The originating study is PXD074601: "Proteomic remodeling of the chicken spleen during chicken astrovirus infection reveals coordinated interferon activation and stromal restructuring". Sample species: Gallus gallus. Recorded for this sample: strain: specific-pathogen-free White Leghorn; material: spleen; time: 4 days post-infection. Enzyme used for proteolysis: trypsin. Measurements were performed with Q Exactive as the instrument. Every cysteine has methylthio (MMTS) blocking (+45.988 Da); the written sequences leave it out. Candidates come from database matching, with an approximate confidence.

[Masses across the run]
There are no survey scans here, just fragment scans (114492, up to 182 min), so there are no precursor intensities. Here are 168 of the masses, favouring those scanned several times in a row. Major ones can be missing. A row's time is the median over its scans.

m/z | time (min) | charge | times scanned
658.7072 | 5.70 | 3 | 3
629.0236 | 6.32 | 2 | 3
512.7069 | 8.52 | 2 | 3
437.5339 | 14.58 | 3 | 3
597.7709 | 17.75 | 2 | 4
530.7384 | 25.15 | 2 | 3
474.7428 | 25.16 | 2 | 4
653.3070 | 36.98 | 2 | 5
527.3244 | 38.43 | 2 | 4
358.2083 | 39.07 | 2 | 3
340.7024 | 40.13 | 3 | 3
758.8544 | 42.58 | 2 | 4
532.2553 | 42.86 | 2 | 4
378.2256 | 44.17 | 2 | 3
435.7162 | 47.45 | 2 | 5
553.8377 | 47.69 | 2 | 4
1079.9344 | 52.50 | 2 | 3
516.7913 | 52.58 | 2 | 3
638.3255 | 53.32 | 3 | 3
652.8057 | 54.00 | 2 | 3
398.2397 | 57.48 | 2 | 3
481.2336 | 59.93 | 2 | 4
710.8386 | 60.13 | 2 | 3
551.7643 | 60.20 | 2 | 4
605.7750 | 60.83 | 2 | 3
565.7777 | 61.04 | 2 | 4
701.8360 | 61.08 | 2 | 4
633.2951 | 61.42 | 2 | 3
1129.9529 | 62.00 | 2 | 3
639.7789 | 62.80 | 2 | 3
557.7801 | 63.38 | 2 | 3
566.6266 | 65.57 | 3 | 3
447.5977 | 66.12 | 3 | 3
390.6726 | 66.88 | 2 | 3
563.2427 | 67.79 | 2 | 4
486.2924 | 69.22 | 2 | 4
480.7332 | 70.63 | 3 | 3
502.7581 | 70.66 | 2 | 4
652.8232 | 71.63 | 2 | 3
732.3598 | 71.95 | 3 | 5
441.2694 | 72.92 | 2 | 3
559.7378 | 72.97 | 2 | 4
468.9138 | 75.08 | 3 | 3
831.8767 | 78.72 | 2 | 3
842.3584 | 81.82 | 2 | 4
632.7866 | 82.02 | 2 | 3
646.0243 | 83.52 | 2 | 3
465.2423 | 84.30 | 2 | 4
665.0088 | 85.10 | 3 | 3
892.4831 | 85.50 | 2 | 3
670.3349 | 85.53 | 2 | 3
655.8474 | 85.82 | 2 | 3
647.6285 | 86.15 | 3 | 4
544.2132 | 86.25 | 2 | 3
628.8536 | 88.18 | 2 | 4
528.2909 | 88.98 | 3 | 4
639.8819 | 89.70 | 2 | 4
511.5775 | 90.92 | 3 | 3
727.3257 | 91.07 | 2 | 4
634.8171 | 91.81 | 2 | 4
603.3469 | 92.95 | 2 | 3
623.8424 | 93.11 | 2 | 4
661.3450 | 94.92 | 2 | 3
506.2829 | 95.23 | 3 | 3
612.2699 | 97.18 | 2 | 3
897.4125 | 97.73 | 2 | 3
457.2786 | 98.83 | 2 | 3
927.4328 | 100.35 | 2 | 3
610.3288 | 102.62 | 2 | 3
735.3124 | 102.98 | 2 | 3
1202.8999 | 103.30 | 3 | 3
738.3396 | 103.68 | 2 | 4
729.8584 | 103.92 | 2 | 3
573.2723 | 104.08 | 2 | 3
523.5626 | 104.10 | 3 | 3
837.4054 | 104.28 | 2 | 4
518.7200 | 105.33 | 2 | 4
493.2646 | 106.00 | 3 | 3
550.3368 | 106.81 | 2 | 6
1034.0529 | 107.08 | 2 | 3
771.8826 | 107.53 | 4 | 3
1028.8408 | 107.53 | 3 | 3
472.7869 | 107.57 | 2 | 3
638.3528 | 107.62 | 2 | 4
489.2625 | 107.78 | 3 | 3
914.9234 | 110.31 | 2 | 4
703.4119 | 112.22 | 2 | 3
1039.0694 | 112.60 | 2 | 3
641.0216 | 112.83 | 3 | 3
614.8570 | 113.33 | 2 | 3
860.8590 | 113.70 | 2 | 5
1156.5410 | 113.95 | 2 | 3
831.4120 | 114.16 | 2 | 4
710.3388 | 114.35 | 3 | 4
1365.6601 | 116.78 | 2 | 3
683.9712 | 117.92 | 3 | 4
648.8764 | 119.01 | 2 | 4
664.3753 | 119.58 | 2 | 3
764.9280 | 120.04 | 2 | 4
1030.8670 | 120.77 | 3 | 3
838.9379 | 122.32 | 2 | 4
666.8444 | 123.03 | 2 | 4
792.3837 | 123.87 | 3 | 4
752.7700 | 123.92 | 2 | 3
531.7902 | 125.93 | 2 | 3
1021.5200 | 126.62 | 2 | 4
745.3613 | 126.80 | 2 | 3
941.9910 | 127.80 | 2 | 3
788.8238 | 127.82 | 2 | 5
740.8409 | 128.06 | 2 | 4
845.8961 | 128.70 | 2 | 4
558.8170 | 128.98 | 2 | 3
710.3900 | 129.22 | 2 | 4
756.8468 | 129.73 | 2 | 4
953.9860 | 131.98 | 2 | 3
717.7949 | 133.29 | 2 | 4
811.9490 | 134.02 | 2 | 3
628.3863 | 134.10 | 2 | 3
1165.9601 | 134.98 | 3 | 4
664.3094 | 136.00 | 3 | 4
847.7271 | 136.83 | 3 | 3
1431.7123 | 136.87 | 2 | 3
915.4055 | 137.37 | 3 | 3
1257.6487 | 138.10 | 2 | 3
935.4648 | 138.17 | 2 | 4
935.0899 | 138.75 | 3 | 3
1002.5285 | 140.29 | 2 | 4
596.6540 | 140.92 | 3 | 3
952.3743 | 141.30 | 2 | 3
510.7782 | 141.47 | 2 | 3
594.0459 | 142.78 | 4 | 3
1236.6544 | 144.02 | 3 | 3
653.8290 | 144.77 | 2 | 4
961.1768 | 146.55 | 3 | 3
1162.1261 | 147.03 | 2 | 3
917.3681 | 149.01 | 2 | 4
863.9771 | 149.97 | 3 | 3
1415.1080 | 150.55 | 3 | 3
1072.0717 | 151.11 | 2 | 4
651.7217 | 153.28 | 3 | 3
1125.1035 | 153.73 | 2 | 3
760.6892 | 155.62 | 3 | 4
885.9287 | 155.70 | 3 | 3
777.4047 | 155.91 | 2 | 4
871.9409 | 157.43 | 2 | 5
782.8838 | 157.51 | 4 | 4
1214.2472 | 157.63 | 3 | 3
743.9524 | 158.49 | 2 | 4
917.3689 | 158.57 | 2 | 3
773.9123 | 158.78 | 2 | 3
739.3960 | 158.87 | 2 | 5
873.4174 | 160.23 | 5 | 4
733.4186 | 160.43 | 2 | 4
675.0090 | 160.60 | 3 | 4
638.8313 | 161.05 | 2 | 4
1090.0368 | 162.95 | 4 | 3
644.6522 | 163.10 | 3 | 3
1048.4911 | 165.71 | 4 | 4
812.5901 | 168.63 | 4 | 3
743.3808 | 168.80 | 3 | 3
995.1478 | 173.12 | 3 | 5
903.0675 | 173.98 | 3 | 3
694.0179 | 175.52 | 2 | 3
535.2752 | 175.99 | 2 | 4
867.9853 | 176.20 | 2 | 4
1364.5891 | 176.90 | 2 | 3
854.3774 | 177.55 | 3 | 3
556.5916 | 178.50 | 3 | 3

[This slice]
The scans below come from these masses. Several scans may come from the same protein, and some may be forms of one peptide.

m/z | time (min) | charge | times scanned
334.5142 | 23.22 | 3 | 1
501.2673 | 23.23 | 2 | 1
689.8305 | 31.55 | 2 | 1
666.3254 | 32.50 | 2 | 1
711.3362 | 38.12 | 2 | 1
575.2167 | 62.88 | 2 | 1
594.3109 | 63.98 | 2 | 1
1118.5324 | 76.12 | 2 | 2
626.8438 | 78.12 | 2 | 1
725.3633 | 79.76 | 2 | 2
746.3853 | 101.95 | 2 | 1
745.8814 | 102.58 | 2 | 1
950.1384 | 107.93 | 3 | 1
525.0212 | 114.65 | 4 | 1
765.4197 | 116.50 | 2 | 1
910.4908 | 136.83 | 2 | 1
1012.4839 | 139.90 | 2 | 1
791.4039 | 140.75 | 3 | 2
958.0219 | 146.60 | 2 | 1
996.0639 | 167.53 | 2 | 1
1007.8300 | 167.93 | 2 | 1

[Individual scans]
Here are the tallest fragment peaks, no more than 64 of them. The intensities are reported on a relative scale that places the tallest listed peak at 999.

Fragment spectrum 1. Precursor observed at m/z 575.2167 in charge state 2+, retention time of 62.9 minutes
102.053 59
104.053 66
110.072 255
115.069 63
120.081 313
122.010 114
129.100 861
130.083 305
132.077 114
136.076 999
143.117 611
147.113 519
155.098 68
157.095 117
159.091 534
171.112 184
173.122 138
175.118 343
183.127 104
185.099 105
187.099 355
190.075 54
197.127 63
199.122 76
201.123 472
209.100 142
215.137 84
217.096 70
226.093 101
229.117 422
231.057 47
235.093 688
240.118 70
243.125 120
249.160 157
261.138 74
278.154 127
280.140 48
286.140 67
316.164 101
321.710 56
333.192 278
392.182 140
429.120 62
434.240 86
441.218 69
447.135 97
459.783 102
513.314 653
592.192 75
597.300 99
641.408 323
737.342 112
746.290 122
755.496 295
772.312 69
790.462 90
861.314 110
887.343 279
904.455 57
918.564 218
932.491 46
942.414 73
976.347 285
Annotated peaks:
| m/z | ion |
|---|---|
| 136.076 | imm. Y |
| 235.093 | a2 |
| 147.113 | y1 |
| 887.343 | y7 |
| 278.154 | y2 |
| 122.010 | a1 |
| 447.135 | internal-DDDT |
| 772.312 | y6 |
| 441.218 | y3 |
| 104.053 | imm. M |
Peptide: CLDDDTYMK
Confidence: 0.98
Protein: Rho GTPase-activating protein 18 (ARHGAP18, A0A1D5PSK2)

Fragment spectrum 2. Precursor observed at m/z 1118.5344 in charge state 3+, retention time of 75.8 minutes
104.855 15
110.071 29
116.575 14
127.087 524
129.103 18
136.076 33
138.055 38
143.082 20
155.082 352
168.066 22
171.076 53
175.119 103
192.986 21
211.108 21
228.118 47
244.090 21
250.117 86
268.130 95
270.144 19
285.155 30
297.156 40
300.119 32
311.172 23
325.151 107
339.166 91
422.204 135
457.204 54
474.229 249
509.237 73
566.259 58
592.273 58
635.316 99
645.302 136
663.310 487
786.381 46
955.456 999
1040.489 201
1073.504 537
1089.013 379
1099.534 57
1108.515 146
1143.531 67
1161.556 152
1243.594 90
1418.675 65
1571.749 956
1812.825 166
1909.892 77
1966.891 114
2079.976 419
Annotated peaks:
| m/z | ion |
|---|---|
| 175.119 | y1 |
| 566.259 | b5-NH3 |
| 136.076 | imm. Y |
| 110.071 | imm. H |
Peptide: VDPRDCGPPPEITNGNVIGGFLERYQHGNR
Confidence: 0.30
Lower-ranked matches: LHTALSELCFSINYVPNMVVWEHTFTPR isolated at M+3 (0.05); something else (0.65)

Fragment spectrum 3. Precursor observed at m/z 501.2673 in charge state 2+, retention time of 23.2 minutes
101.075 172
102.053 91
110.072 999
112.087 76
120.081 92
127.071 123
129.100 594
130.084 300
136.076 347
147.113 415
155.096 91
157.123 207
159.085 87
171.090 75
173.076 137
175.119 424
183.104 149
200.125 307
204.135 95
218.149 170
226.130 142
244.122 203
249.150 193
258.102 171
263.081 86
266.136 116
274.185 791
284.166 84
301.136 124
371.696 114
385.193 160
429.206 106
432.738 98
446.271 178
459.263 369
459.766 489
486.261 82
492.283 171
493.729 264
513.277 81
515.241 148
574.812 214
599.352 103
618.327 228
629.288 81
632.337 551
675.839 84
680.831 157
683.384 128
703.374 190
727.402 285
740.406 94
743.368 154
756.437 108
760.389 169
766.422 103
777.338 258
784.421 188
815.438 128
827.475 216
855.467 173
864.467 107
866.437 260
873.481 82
Annotated peaks:
| m/z | ion |
|---|---|
| 110.072 | imm. H |
| 274.185 | y2 |
| 175.119 | y1 |
| 727.402 | y6 |
| 864.467 | y7 |
| 599.352 | y5 |
| 432.738 | y7(2+) |
| 486.261 | y4 |
| 112.087 | imm. R-NH3 |
Peptide: HHQIPDVR
Confidence: 0.99
Protein: Rho GTPase-activating protein 18 (ARHGAP18, A0A1D5PSK2)

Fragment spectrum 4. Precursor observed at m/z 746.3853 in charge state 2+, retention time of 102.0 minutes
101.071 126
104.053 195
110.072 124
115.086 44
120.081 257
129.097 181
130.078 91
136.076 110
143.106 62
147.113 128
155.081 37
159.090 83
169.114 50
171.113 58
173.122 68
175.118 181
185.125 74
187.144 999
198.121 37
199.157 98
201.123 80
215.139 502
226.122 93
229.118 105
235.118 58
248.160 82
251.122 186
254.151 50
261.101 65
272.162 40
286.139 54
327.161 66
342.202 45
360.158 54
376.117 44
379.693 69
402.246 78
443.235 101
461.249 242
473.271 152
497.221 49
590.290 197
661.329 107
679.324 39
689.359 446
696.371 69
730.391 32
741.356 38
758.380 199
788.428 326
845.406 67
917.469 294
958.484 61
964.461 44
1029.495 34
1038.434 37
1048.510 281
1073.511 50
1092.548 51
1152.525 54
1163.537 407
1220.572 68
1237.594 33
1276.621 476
Annotated peaks:
| m/z | ion |
|---|---|
| 187.144 | a2 |
| 215.139 | b2 |
| 1276.621 | y12 |
| 689.359 | y7 |
| 1163.537 | y11 |
| 788.428 | y8 |
| 917.469 | y9 |
| 1048.510 | y10 |
| 461.249 | y5 |
| 590.290 | y6 |
| 104.053 | imm. M |
| 175.118 | y1 |
| 229.118 | internal-LD |
| 443.235 | y5-H2O |
| 201.123 | internal-LD-CO |
| 286.139 | internal-VEG |
| 360.158 | internal-LDM |
| 342.202 | internal-ILD |
| 376.117 | internal-DME |
Peptide: TILDMEVVEGSAAR isolated at M+1
Confidence: 0.99
Protein: Myosin light chain kinase, smooth muscle (Mylk, P11799)

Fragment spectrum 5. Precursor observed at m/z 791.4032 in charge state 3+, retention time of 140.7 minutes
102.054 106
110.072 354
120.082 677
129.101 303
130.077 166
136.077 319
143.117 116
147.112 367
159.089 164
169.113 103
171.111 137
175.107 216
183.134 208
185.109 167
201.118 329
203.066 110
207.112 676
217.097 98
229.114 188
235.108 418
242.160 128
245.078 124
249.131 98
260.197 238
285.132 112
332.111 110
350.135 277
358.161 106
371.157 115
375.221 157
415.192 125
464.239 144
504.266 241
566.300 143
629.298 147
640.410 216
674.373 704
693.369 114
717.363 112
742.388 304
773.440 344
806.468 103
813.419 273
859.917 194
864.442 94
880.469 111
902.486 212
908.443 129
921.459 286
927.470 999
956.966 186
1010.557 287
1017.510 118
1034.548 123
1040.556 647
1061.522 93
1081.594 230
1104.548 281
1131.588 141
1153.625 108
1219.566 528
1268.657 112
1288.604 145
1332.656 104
Annotated peaks:
| m/z | ion |
|---|---|
| 927.470 | b9 |
| 674.373 | y6 |
| 120.082 | imm. F |
| 207.112 | a2 |
| 1040.556 | b10 |
| 1219.566 | y11 |
| 235.108 | b2 |
| 147.112 | y1 |
| 110.072 | imm. H |
| 773.440 | y7 |
| 742.388 | b7 |
| 129.101 | y1-H2O |
| 1104.548 | y10 |
| 813.419 | b8 |
| 504.266 | y4 |
| 260.197 | y2 |
| 902.486 | y8 |
| 375.221 | y3 |
| 629.298 | b6 |
| 464.239 | b9(2+) |
| 171.111 | internal-VA |
| 245.078 | internal-DE |
| 1017.510 | y9 |
| 143.117 | internal-VA-CO |
| 1268.657 | b12 |
| 332.111 | internal-SDE |
| 203.066 | internal-DS |
| 1153.625 | b11 |
| 102.054 | imm. E |
| 358.161 | internal-IED |
| 1332.656 | y12 |
| 217.097 | b2-H2O |
Peptide: SFVASHIANILDSDEVGIEDLK
Confidence: 0.99
Protein: Apolipoprotein B (APOB, A0A8V0XV56)

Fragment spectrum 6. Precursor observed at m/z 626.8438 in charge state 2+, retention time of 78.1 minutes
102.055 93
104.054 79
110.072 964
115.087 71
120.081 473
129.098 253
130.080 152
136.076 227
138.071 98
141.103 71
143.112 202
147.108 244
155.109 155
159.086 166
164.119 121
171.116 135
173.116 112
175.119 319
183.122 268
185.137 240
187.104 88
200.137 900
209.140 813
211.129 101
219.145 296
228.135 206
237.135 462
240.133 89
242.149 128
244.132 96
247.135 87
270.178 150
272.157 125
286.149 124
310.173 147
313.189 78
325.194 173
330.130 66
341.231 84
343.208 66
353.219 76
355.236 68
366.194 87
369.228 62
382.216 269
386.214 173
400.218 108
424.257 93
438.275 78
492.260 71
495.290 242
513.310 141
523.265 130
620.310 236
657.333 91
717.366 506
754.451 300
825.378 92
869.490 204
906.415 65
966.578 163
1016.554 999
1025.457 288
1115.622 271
Annotated peaks:
| m/z | ion |
|---|---|
| 1016.554 | y8 |
| 110.072 | imm. H |
| 209.140 | a2 |
| 120.081 | imm. F |
| 237.135 | b2 |
| 175.119 | y1 |
| 754.451 | y6 |
| 1115.622 | y9 |
| 869.490 | y7 |
| 513.310 | y4 |
| 366.194 | b3-H2O |
| 355.236 | internal-LQL |
Peptide: HVFDLQLQPR
Confidence: 0.99
Protein: Apolipoprotein B (APOB, A0A8V0XV56)

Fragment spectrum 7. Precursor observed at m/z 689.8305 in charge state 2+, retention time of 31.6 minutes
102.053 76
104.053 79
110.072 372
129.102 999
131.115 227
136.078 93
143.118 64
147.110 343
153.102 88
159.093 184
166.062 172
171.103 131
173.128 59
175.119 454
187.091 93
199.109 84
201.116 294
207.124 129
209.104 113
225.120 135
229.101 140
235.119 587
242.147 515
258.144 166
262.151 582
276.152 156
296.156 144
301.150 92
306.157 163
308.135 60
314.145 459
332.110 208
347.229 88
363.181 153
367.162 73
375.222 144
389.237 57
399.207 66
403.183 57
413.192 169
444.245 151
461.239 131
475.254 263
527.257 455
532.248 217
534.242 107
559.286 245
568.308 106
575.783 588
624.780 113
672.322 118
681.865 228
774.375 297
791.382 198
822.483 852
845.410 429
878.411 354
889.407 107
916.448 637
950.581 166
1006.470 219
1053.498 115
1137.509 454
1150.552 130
Annotated peaks:
| m/z | ion |
|---|---|
| 242.147 | b2 |
| 175.119 | y1 |
| 1137.509 | y10 |
| 110.072 | imm. H |
| 878.411 | y8 |
| 1006.470 | y9 |
| 791.382 | y7 |
| 225.120 | b2-NH3 |
| 624.780 | y11-NH3(2+) |
| 136.078 | imm. Y |
| 104.053 | imm. M |
| 399.207 | y3 |
Peptide: IQMQSGTAYSHR
Confidence: 0.95
Protein: Apolipoprotein B (APOB, A0A8V0XV56)
Probably mixed in: PMPHAAGGSPVDSR [z=2] - b2 229.101, y2 262.151, y8 774.375, y9 845.410, y10 916.448, y12 1150.552

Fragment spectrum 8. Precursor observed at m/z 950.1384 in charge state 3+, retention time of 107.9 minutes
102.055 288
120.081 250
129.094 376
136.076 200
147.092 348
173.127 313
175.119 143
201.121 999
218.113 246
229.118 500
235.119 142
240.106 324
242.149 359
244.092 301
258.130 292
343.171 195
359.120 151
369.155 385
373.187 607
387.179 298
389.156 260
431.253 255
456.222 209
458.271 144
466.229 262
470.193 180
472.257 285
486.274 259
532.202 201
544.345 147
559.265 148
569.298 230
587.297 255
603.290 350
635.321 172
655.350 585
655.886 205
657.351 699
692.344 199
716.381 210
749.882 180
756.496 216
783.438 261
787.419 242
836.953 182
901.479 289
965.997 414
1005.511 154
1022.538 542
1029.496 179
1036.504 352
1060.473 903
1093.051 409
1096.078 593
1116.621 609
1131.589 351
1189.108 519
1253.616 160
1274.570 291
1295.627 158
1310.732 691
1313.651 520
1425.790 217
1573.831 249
Annotated peaks:
| m/z | ion |
|---|---|
| 201.121 | a2 |
| 1116.621 | y9 |
| 1096.078 | y18(2+) |
| 655.350 | y5 |
| 1022.538 | y17(2+) |
| 1189.108 | y20(2+) |
| 229.118 | b2 |
| 965.997 | y16(2+) |
| 1131.589 | y19(2+) |
| 901.479 | y15(2+) |
| 102.055 | imm. E |
| 783.438 | y6 |
| 120.081 | imm. F |
| 1573.831 | y13 |
| 787.419 | y13(2+) |
| 136.076 | imm. Y |
| 836.953 | y14(2+) |
| 1253.616 | y21(2+) |
| 359.120 | internal-NED |
Peptide: VENEDAFLEEVAEEKPHVKPYFTK
Confidence: 0.99
Protein: Myosin light chain kinase, smooth muscle (Mylk, P11799)

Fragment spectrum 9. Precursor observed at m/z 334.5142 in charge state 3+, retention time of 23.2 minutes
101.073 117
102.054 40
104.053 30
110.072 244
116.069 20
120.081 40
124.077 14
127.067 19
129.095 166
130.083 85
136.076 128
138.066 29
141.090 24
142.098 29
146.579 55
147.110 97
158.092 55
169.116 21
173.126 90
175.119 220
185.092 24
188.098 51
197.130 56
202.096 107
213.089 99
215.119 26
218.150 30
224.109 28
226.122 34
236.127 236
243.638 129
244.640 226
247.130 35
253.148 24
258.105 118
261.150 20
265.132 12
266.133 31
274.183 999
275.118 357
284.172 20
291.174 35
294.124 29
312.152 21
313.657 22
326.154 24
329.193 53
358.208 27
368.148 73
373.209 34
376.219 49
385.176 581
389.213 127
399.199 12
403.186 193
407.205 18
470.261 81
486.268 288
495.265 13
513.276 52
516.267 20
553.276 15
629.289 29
Same neutral mass as scan 3, in a different charge state and at about the same time. Shared peaks include that scan's y1, y2 and y4.
Annotated peaks:
| m/z | ion |
|---|---|
| 274.183 | y2 |
| 385.176 | b3-H2O |
| 486.268 | y4 |
| 110.072 | imm. H |
| 175.119 | y1 |
| 403.186 | b3 |
| 243.638 | y4(2+) |
| 389.213 | y3 |
| 202.096 | b3(2+) |
| 213.089 | internal-PD |
| 158.092 | y1-NH3 |
| 291.174 | y5-H2O(2+) |
| 247.130 | a2 |
| 138.066 | b2(2+) |
| 185.092 | internal-PD-CO |
| 516.267 | b4 |
Peptide: HHQIPDVR
Confidence: 0.99
Protein: Rho GTPase-activating protein 18 (ARHGAP18, A0A1D5PSK2)

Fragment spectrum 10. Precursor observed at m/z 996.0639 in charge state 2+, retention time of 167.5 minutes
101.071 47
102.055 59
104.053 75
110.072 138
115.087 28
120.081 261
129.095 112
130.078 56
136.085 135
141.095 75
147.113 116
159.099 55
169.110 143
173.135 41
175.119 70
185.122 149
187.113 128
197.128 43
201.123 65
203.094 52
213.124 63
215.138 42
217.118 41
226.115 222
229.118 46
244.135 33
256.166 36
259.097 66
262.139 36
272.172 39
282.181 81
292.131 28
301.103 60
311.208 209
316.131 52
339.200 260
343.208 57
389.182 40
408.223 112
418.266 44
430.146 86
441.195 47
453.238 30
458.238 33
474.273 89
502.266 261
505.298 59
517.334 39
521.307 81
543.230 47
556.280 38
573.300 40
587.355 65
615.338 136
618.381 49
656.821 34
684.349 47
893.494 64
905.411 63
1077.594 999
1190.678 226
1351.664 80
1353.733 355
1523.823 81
Annotated peaks:
| m/z | ion |
|---|---|
| 1077.594 | y11 |
| 1353.733 | y13 |
| 120.081 | imm. F |
| 502.266 | internal-PAGIY |
| 339.200 | internal-LPAG |
| 1190.678 | y12 |
| 147.113 | y1 |
| 282.181 | b3-H2O |
| 505.298 | y5 |
| 618.381 | y6 |
| 389.182 | internal-PSFG |
| 573.300 | internal-PSFGAL |
| 292.131 | internal-SFG |
Peptide: VSLPAGIYIPSFGALTGSLK
Confidence: 0.90
Protein: Apolipoprotein B (APOB, A0A8V0XV56)

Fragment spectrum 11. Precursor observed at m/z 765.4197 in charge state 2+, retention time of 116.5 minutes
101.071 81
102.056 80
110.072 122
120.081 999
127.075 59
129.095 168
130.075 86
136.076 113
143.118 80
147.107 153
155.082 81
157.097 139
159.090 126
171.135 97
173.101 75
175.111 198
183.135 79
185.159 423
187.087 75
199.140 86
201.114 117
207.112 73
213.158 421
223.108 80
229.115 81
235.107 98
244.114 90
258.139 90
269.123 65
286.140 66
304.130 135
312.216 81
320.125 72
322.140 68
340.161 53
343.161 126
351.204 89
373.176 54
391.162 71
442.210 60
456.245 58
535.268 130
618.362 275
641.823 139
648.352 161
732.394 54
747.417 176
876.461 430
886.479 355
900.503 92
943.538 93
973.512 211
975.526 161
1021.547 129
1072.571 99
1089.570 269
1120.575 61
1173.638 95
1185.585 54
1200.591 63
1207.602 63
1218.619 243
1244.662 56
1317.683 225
Annotated peaks:
| m/z | ion |
|---|---|
| 876.461 | y7 |
| 213.158 | b2 |
| 1089.570 | y9 |
| 1218.619 | y10 |
| 1317.683 | y11 |
| 747.417 | y6 |
| 975.526 | y8 |
| 648.352 | y5 |
| 535.268 | y4 |
| 343.161 | internal-VEN |
| 101.071 | imm. Q |
| 102.056 | imm. E |
| 1200.591 | y10-H2O |
Peptide: LVVENVEVLTQMR
Confidence: 0.99
Protein: Nck-associated protein 1 (NCKAP1, A0A8V0YC99)

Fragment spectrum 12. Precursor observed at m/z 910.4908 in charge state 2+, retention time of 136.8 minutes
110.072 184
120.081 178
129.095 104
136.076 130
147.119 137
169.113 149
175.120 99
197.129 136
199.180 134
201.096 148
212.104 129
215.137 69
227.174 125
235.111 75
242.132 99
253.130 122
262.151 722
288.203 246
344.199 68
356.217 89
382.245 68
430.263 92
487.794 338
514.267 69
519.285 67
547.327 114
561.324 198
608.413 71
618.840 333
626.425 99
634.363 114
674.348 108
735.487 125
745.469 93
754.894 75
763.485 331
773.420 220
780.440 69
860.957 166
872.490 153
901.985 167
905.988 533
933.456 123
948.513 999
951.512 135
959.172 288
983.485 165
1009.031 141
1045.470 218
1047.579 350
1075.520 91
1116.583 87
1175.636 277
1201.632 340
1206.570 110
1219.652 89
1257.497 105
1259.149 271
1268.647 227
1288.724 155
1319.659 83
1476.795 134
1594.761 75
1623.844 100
Annotated peaks:
| m/z | ion |
|---|---|
| 948.513 | y8 |
| 1047.579 | y9 |
| 1175.636 | y10 |
| 288.203 | y2 |
| 773.420 | b7 |
| 120.081 | imm. F |
| 901.985 | precursor-NH3(2+) |
| 860.957 | y15(2+) |
| 1288.724 | y11 |
| 872.490 | b8 |
| 197.129 | b2 |
| 951.512 | b9-H2O |
| 1476.795 | y13 |
| 136.076 | imm. Y |
| 674.348 | internal-PFSTLQ |
| 1623.844 | y14 |
| 175.120 | y1 |
| 514.267 | b5-H2O |
| 780.440 | y6 |
| 344.199 | b3 |
Peptide: VPFSTLQVPAYTIDLR
Confidence: 0.90
Protein: Apolipoprotein B (APOB, A0A8V0XV56)

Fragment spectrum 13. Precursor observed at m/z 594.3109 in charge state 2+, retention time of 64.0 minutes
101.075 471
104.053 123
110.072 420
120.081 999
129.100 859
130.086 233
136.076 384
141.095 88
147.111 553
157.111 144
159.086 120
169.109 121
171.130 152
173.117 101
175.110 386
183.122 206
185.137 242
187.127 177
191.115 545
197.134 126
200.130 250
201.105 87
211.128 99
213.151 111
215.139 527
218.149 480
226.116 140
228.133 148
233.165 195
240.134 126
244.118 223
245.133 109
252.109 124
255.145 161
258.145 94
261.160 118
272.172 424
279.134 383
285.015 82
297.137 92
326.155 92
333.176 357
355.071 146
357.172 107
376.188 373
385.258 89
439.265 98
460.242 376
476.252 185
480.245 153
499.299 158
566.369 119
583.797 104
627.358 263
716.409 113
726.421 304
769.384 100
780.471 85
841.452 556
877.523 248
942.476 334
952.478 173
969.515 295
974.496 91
Annotated peaks:
| m/z | ion |
|---|---|
| 120.081 | imm. F |
| 841.452 | y7 |
| 191.115 | a2 |
| 272.172 | y2 |
| 726.421 | y6 |
| 969.515 | y8 |
| 627.358 | y5 |
| 476.252 | y8-H2O(2+) |
| 952.478 | y8-NH3 |
| 255.145 | y2-NH3 |
| 499.299 | y4 |
| 385.258 | y3 |
| 201.105 | b2-H2O |
Peptide: AFQDVQNLPR
Confidence: 0.99
Protein: Rho GTPase-activating protein 18 (ARHGAP18, A0A1D5PSK2)

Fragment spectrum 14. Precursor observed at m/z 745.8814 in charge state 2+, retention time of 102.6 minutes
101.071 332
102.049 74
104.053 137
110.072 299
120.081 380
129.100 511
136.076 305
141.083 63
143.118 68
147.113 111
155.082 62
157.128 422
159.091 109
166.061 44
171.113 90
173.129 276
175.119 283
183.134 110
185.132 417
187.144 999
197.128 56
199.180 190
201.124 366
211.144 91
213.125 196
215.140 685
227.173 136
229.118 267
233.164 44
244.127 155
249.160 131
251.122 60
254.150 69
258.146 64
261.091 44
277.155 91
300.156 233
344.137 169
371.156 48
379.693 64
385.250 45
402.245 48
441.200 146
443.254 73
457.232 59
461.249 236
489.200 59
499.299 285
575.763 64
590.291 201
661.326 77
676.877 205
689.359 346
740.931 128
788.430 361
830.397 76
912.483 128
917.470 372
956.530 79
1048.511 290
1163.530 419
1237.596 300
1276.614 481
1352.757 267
Annotated peaks:
| m/z | ion |
|---|---|
| 187.144 | a2 |
| 215.140 | b2 |
| 1276.614 | y12 |
| 1163.530 | y11 |
| 917.470 | y9 |
| 788.430 | y8 |
| 689.359 | y7 |
| 1048.511 | y10 |
| 175.119 | y1 |
| 461.249 | y5 |
| 590.291 | y6 |
| 104.053 | imm. M |
| 443.254 | b4 |
| 457.232 | internal-EVVE |
| 489.200 | internal-LDME |
| 197.128 | b2-H2O |
Peptide: TILDMEVVEGSAAR
Confidence: 0.99
Protein: Myosin light chain kinase, smooth muscle (Mylk, P11799)
Probably mixed in: ALDIDLDKPLADSEKLPVQR [z=3] - b3 300.156, y3 402.245, y4 499.299, y12 1352.757

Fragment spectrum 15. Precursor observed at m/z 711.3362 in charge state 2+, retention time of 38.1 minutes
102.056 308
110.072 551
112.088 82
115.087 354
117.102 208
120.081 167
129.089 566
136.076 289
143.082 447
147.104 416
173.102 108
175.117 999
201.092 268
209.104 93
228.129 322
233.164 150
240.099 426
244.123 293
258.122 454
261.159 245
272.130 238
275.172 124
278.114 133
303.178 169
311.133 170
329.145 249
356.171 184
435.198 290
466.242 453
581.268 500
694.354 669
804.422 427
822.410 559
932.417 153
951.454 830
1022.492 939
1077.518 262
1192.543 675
Annotated peaks:
| m/z | ion |
|---|---|
| 175.117 | y1 |
| 1022.492 | y8 |
| 951.454 | y7 |
| 694.354 | y5 |
| 822.410 | y6 |
| 581.268 | y4 |
| 466.242 | y3 |
| 143.082 | b2 |
| 115.087 | a2 |
| 102.056 | imm. E |
| 136.076 | imm. Y |
| 329.145 | internal-AEQ |
| 311.133 | internal-AEQ-H2O |
| 303.178 | y2 |
| 112.088 | imm. R-NH3 |
Peptide: AAEQAEQIDYQR
Confidence: 0.99
Protein: Apolipoprotein B (APOB, A0A8V0XV56)

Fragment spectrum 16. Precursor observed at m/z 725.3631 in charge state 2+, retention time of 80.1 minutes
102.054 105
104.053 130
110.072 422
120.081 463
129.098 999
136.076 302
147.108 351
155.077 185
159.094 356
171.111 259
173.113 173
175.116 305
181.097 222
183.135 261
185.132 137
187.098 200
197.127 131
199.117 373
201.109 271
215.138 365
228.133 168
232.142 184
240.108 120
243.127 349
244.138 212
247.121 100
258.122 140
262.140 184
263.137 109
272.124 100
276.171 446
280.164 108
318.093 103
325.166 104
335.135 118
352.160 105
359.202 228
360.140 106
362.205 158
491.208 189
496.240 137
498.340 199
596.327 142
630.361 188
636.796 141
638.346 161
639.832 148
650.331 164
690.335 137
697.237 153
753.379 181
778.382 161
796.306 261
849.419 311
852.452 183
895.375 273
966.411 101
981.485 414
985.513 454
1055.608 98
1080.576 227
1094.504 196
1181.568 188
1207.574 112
Annotated peaks:
| m/z | ion |
|---|---|
| 215.138 | a2 |
| 849.419 | y7 |
| 175.116 | y1 |
| 136.076 | imm. Y |
| 359.202 | y3 |
| 244.138 | y2-H2O |
| 1094.504 | y9 |
| 650.331 | y5 |
| 778.382 | y6 |
| 104.053 | imm. M |
| 1207.574 | y10 |
| 102.054 | a1 |
Peptide: EILNMAQYQPSR
Confidence: 0.90
Protein: Apolipoprotein B (APOB, A0A8V0XV56)
Probably mixed in: GNPTVEVDLYTNK [z=2] - y3 362.205, y5 638.346, y6 753.379, y8 981.485

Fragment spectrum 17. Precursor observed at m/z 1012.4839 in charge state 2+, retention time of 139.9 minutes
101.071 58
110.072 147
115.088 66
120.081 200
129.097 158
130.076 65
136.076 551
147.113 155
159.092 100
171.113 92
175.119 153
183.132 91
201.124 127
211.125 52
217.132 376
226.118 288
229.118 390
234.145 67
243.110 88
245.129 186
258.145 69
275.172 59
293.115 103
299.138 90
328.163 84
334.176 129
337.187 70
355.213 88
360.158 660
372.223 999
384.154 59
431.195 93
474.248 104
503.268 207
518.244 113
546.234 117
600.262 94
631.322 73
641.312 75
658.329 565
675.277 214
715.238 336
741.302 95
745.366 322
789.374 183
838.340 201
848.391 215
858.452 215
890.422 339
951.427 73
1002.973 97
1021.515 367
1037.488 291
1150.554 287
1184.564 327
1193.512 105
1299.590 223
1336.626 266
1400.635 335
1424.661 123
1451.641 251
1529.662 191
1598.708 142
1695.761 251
Annotated peaks:
| m/z | ion |
|---|---|
| 372.223 | y3 |
| 360.158 | internal-PFD |
| 136.076 | imm. Y |
| 229.118 | b2 |
| 217.132 | internal-PF-CO |
| 1021.515 | y8 |
| 745.366 | y6 |
| 226.118 | internal-PQ |
| 1150.554 | y9 |
| 1336.626 | y10 |
| 1451.641 | y11 |
| 1695.761 | y13 |
| 848.391 | y13(2+) |
| 858.452 | y7 |
| 675.277 | internal-PFDWE |
| 503.268 | y4 |
| 838.340 | internal-PFDWEY |
| 120.081 | imm. F |
| 245.129 | internal-PF |
| 147.113 | y1 |
| 1598.708 | y12 |
| 201.124 | a2 |
| 546.234 | internal-PFDW |
| 293.115 | internal-EY |
| 159.092 | imm. W |
| 1002.973 | precursor-H2O(2+) |
| 243.110 | internal-NQ |
| 631.322 | y5 |
| 258.145 | y2-NH3 |
| 275.172 | y2 |
| 101.071 | imm. Q |
Peptide: IDVPFDWEYINQMPQK isolated at M+1
Confidence: 0.99
Protein: Apolipoprotein B (APOB, A0A8V0XV56)

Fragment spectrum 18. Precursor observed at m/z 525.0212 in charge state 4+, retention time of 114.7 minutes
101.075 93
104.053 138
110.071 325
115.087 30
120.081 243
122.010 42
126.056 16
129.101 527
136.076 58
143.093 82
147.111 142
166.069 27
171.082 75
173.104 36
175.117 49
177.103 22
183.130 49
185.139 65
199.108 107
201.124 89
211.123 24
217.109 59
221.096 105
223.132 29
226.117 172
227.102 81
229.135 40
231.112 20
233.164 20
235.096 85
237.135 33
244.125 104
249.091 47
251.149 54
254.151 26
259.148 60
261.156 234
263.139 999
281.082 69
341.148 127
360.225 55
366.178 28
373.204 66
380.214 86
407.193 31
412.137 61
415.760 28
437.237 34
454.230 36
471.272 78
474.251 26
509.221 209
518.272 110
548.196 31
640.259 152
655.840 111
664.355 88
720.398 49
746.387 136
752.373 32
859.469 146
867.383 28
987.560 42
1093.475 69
Annotated peaks:
| m/z | ion |
|---|---|
| 129.101 | y1-H2O |
| 110.071 | imm. H |
| 261.156 | y2 |
| 509.221 | y4 |
| 640.259 | y5 |
| 859.469 | b8-NH3 |
| 147.111 | y1 |
| 104.053 | imm. M |
| 746.387 | b7-NH3 |
| 518.272 | b5-NH3 |
| 244.125 | y2-NH3 |
| 664.355 | b12-NH3(2+) |
| 1093.475 | y9 |
| 373.204 | b7-H2O(2+) |
| 259.148 | b5-H2O(2+) |
| 360.225 | y3 |
| 720.398 | b13-H2O(2+) |
| 987.560 | b9-NH3 |
| 454.230 | internal-PENI |
| 867.383 | y7 |
| 366.178 | internal-HLD |
Peptide: QGIVHLDLKPENIMCVNK
Confidence: 0.90
Protein: Myosin light chain kinase, smooth muscle (Mylk, P11799)

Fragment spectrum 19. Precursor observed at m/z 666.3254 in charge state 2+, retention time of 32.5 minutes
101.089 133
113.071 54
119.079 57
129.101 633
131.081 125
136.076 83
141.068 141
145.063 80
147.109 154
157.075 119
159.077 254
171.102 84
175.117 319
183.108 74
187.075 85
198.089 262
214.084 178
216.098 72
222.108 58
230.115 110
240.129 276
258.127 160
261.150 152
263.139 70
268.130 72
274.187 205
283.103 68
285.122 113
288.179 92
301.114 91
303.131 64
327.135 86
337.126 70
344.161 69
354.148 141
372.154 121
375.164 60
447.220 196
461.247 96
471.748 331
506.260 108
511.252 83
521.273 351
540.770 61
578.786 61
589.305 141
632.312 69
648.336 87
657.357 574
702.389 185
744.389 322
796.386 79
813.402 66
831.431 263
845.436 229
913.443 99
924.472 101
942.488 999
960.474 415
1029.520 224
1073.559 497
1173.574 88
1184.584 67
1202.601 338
Annotated peaks:
| m/z | ion |
|---|---|
| 942.488 | y9 |
| 129.101 | y1-H2O |
| 657.357 | y6 |
| 471.748 | y9(2+) |
| 744.389 | y7 |
| 198.089 | b3-H2O |
| 159.077 | b2 |
| 845.436 | y8 |
| 1029.520 | y10 |
| 447.220 | y4 |
| 141.068 | b2-H2O |
| 131.081 | a2 |
| 372.154 | b5-H2O |
| 285.122 | b4-H2O |
| 506.260 | y10-H2O(2+) |
| 924.472 | y9-H2O |
| 301.114 | internal-NAD |
| 1173.574 | y12 |
| 511.252 | internal-PINAD |
| 216.098 | b3 |
| 303.131 | b4 |
Peptide: ASGSSPTSPINADK
Confidence: 0.99
Protein: Myosin light chain kinase, smooth muscle (Mylk, P11799)

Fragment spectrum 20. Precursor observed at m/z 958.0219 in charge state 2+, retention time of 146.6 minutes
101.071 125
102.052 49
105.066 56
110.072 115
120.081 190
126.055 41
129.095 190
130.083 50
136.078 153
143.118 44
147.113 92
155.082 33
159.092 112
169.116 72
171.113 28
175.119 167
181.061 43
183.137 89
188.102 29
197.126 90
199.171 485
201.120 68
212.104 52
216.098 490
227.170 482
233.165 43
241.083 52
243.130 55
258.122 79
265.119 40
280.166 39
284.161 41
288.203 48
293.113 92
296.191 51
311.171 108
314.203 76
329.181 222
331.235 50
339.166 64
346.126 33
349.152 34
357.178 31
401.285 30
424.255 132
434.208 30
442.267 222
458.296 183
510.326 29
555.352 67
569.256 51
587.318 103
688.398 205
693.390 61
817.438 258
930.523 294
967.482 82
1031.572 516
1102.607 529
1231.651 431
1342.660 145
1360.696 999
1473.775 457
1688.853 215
Annotated peaks:
| m/z | ion |
|---|---|
| 1360.696 | y12 |
| 1102.607 | y10 |
| 1031.572 | y9 |
| 216.098 | internal-SQ |
| 1473.775 | y13 |
| 1231.651 | y11 |
| 930.523 | y8 |
| 817.438 | y7 |
| 329.181 | internal-ISQ |
| 442.267 | b4 |
| 1688.853 | y15 |
| 688.398 | y6 |
| 175.119 | y1 |
| 424.255 | b4-H2O |
| 101.071 | imm. Q |
| 311.171 | internal-ISQ-H2O |
| 555.352 | b5 |
| 288.203 | y2 |
| 143.118 | internal-GL-CO |
| 401.285 | y3 |
| 188.102 | internal-SQ-CO |
| 171.113 | internal-GL |
Peptide: LISQIEEATLETEGLLR
Confidence: 0.99
Protein: Rho GTPase-activating protein 18 (ARHGAP18, A0A1D5PSK2)

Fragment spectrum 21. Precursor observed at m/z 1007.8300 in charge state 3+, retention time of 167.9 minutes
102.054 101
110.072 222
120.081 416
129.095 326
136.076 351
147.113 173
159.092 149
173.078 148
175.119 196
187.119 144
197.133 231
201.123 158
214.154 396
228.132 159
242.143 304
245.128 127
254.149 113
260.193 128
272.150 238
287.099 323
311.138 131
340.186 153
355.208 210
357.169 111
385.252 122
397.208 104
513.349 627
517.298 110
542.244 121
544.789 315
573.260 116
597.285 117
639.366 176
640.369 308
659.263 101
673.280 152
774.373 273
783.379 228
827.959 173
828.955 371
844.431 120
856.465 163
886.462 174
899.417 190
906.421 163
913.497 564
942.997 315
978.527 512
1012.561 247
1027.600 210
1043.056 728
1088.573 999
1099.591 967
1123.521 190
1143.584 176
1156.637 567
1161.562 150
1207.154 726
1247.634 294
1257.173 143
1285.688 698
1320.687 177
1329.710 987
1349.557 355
Annotated peaks:
| m/z | ion |
|---|---|
| 1088.573 | y10 |
| 120.081 | imm. F |
| 1349.557 | b12 |
| 544.789 | y10(2+) |
| 147.113 | y1 |
| 673.280 | b6 |
| 260.193 | y2 |
| 542.244 | b5 |
| 102.054 | imm. E |
Peptide: SPLEDMPFSETDINLEIPFAEQAANLK isolated at M+2
Confidence: 0.60
Lower-ranked matches: something else (0.40)
Protein: Rho GTPase-activating protein 18 (ARHGAP18, A0A1D5PSK2), if the peptide is right

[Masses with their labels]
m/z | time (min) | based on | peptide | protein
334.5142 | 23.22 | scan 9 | HHQIPDVR | ARHGAP18
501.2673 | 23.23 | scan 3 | HHQIPDVR | ARHGAP18
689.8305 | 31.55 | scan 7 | IQMQSGTAYSHR | APOB
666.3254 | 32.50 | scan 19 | ASGSSPTSPINADK | Mylk
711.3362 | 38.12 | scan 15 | AAEQAEQIDYQR | APOB
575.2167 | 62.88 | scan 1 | CLDDDTYMK | ARHGAP18
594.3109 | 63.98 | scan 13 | AFQDVQNLPR | ARHGAP18
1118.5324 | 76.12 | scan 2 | VDPRDCGPPPEITNGNVIGGFLERYQHGNR (only a guess) | -
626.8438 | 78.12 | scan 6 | HVFDLQLQPR | APOB
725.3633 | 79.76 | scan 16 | EILNMAQYQPSR | APOB
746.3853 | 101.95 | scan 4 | TILDMEVVEGSAAR isolated at M+1 | Mylk
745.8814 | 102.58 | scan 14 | TILDMEVVEGSAAR | Mylk
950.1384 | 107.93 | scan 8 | VENEDAFLEEVAEEKPHVKPYFTK | Mylk
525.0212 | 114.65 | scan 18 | QGIVHLDLKPENIMCVNK | Mylk
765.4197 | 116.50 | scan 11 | LVVENVEVLTQMR | NCKAP1
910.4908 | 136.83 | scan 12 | VPFSTLQVPAYTIDLR | APOB
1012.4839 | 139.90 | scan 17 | IDVPFDWEYINQMPQK isolated at M+1 | APOB
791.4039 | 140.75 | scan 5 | SFVASHIANILDSDEVGIEDLK | APOB
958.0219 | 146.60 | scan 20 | LISQIEEATLETEGLLR | ARHGAP18
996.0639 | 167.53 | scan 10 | VSLPAGIYIPSFGALTGSLK | APOB
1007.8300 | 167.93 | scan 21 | SPLEDMPFSETDINLEIPFAEQAANLK isolated at M+2 (uncertain) | ARHGAP18, if the peptide is right

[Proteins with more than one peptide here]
- Scans 1, 3, 9, 13 and 20: 4 peptides of Rho GTPase-activating protein 18 (ARHGAP18, A0A1D5PSK2). These scans cover residues 149-156, 336-352, 409-418 and 626-634 of its 652 residues. Scan 21 may belong here too.
- Scans 4, 8, 14, 18 and 19: 4 peptides of Myosin light chain kinase, smooth muscle (Mylk, P11799). These scans cover residues 1568-1585 and 1761-1812 of its 1906 residues.
- Scans 5, 6, 7, 10, 12, 15, 16 and 17: 8 peptides of Apolipoprotein B (APOB, A0A8V0XV56). These scans cover residues 420-431, 583-604, 1774-1783, 2872-2883, 3747-3762, 3865-3884, 4150-4161 and 4558-4573 of its 4631 residues.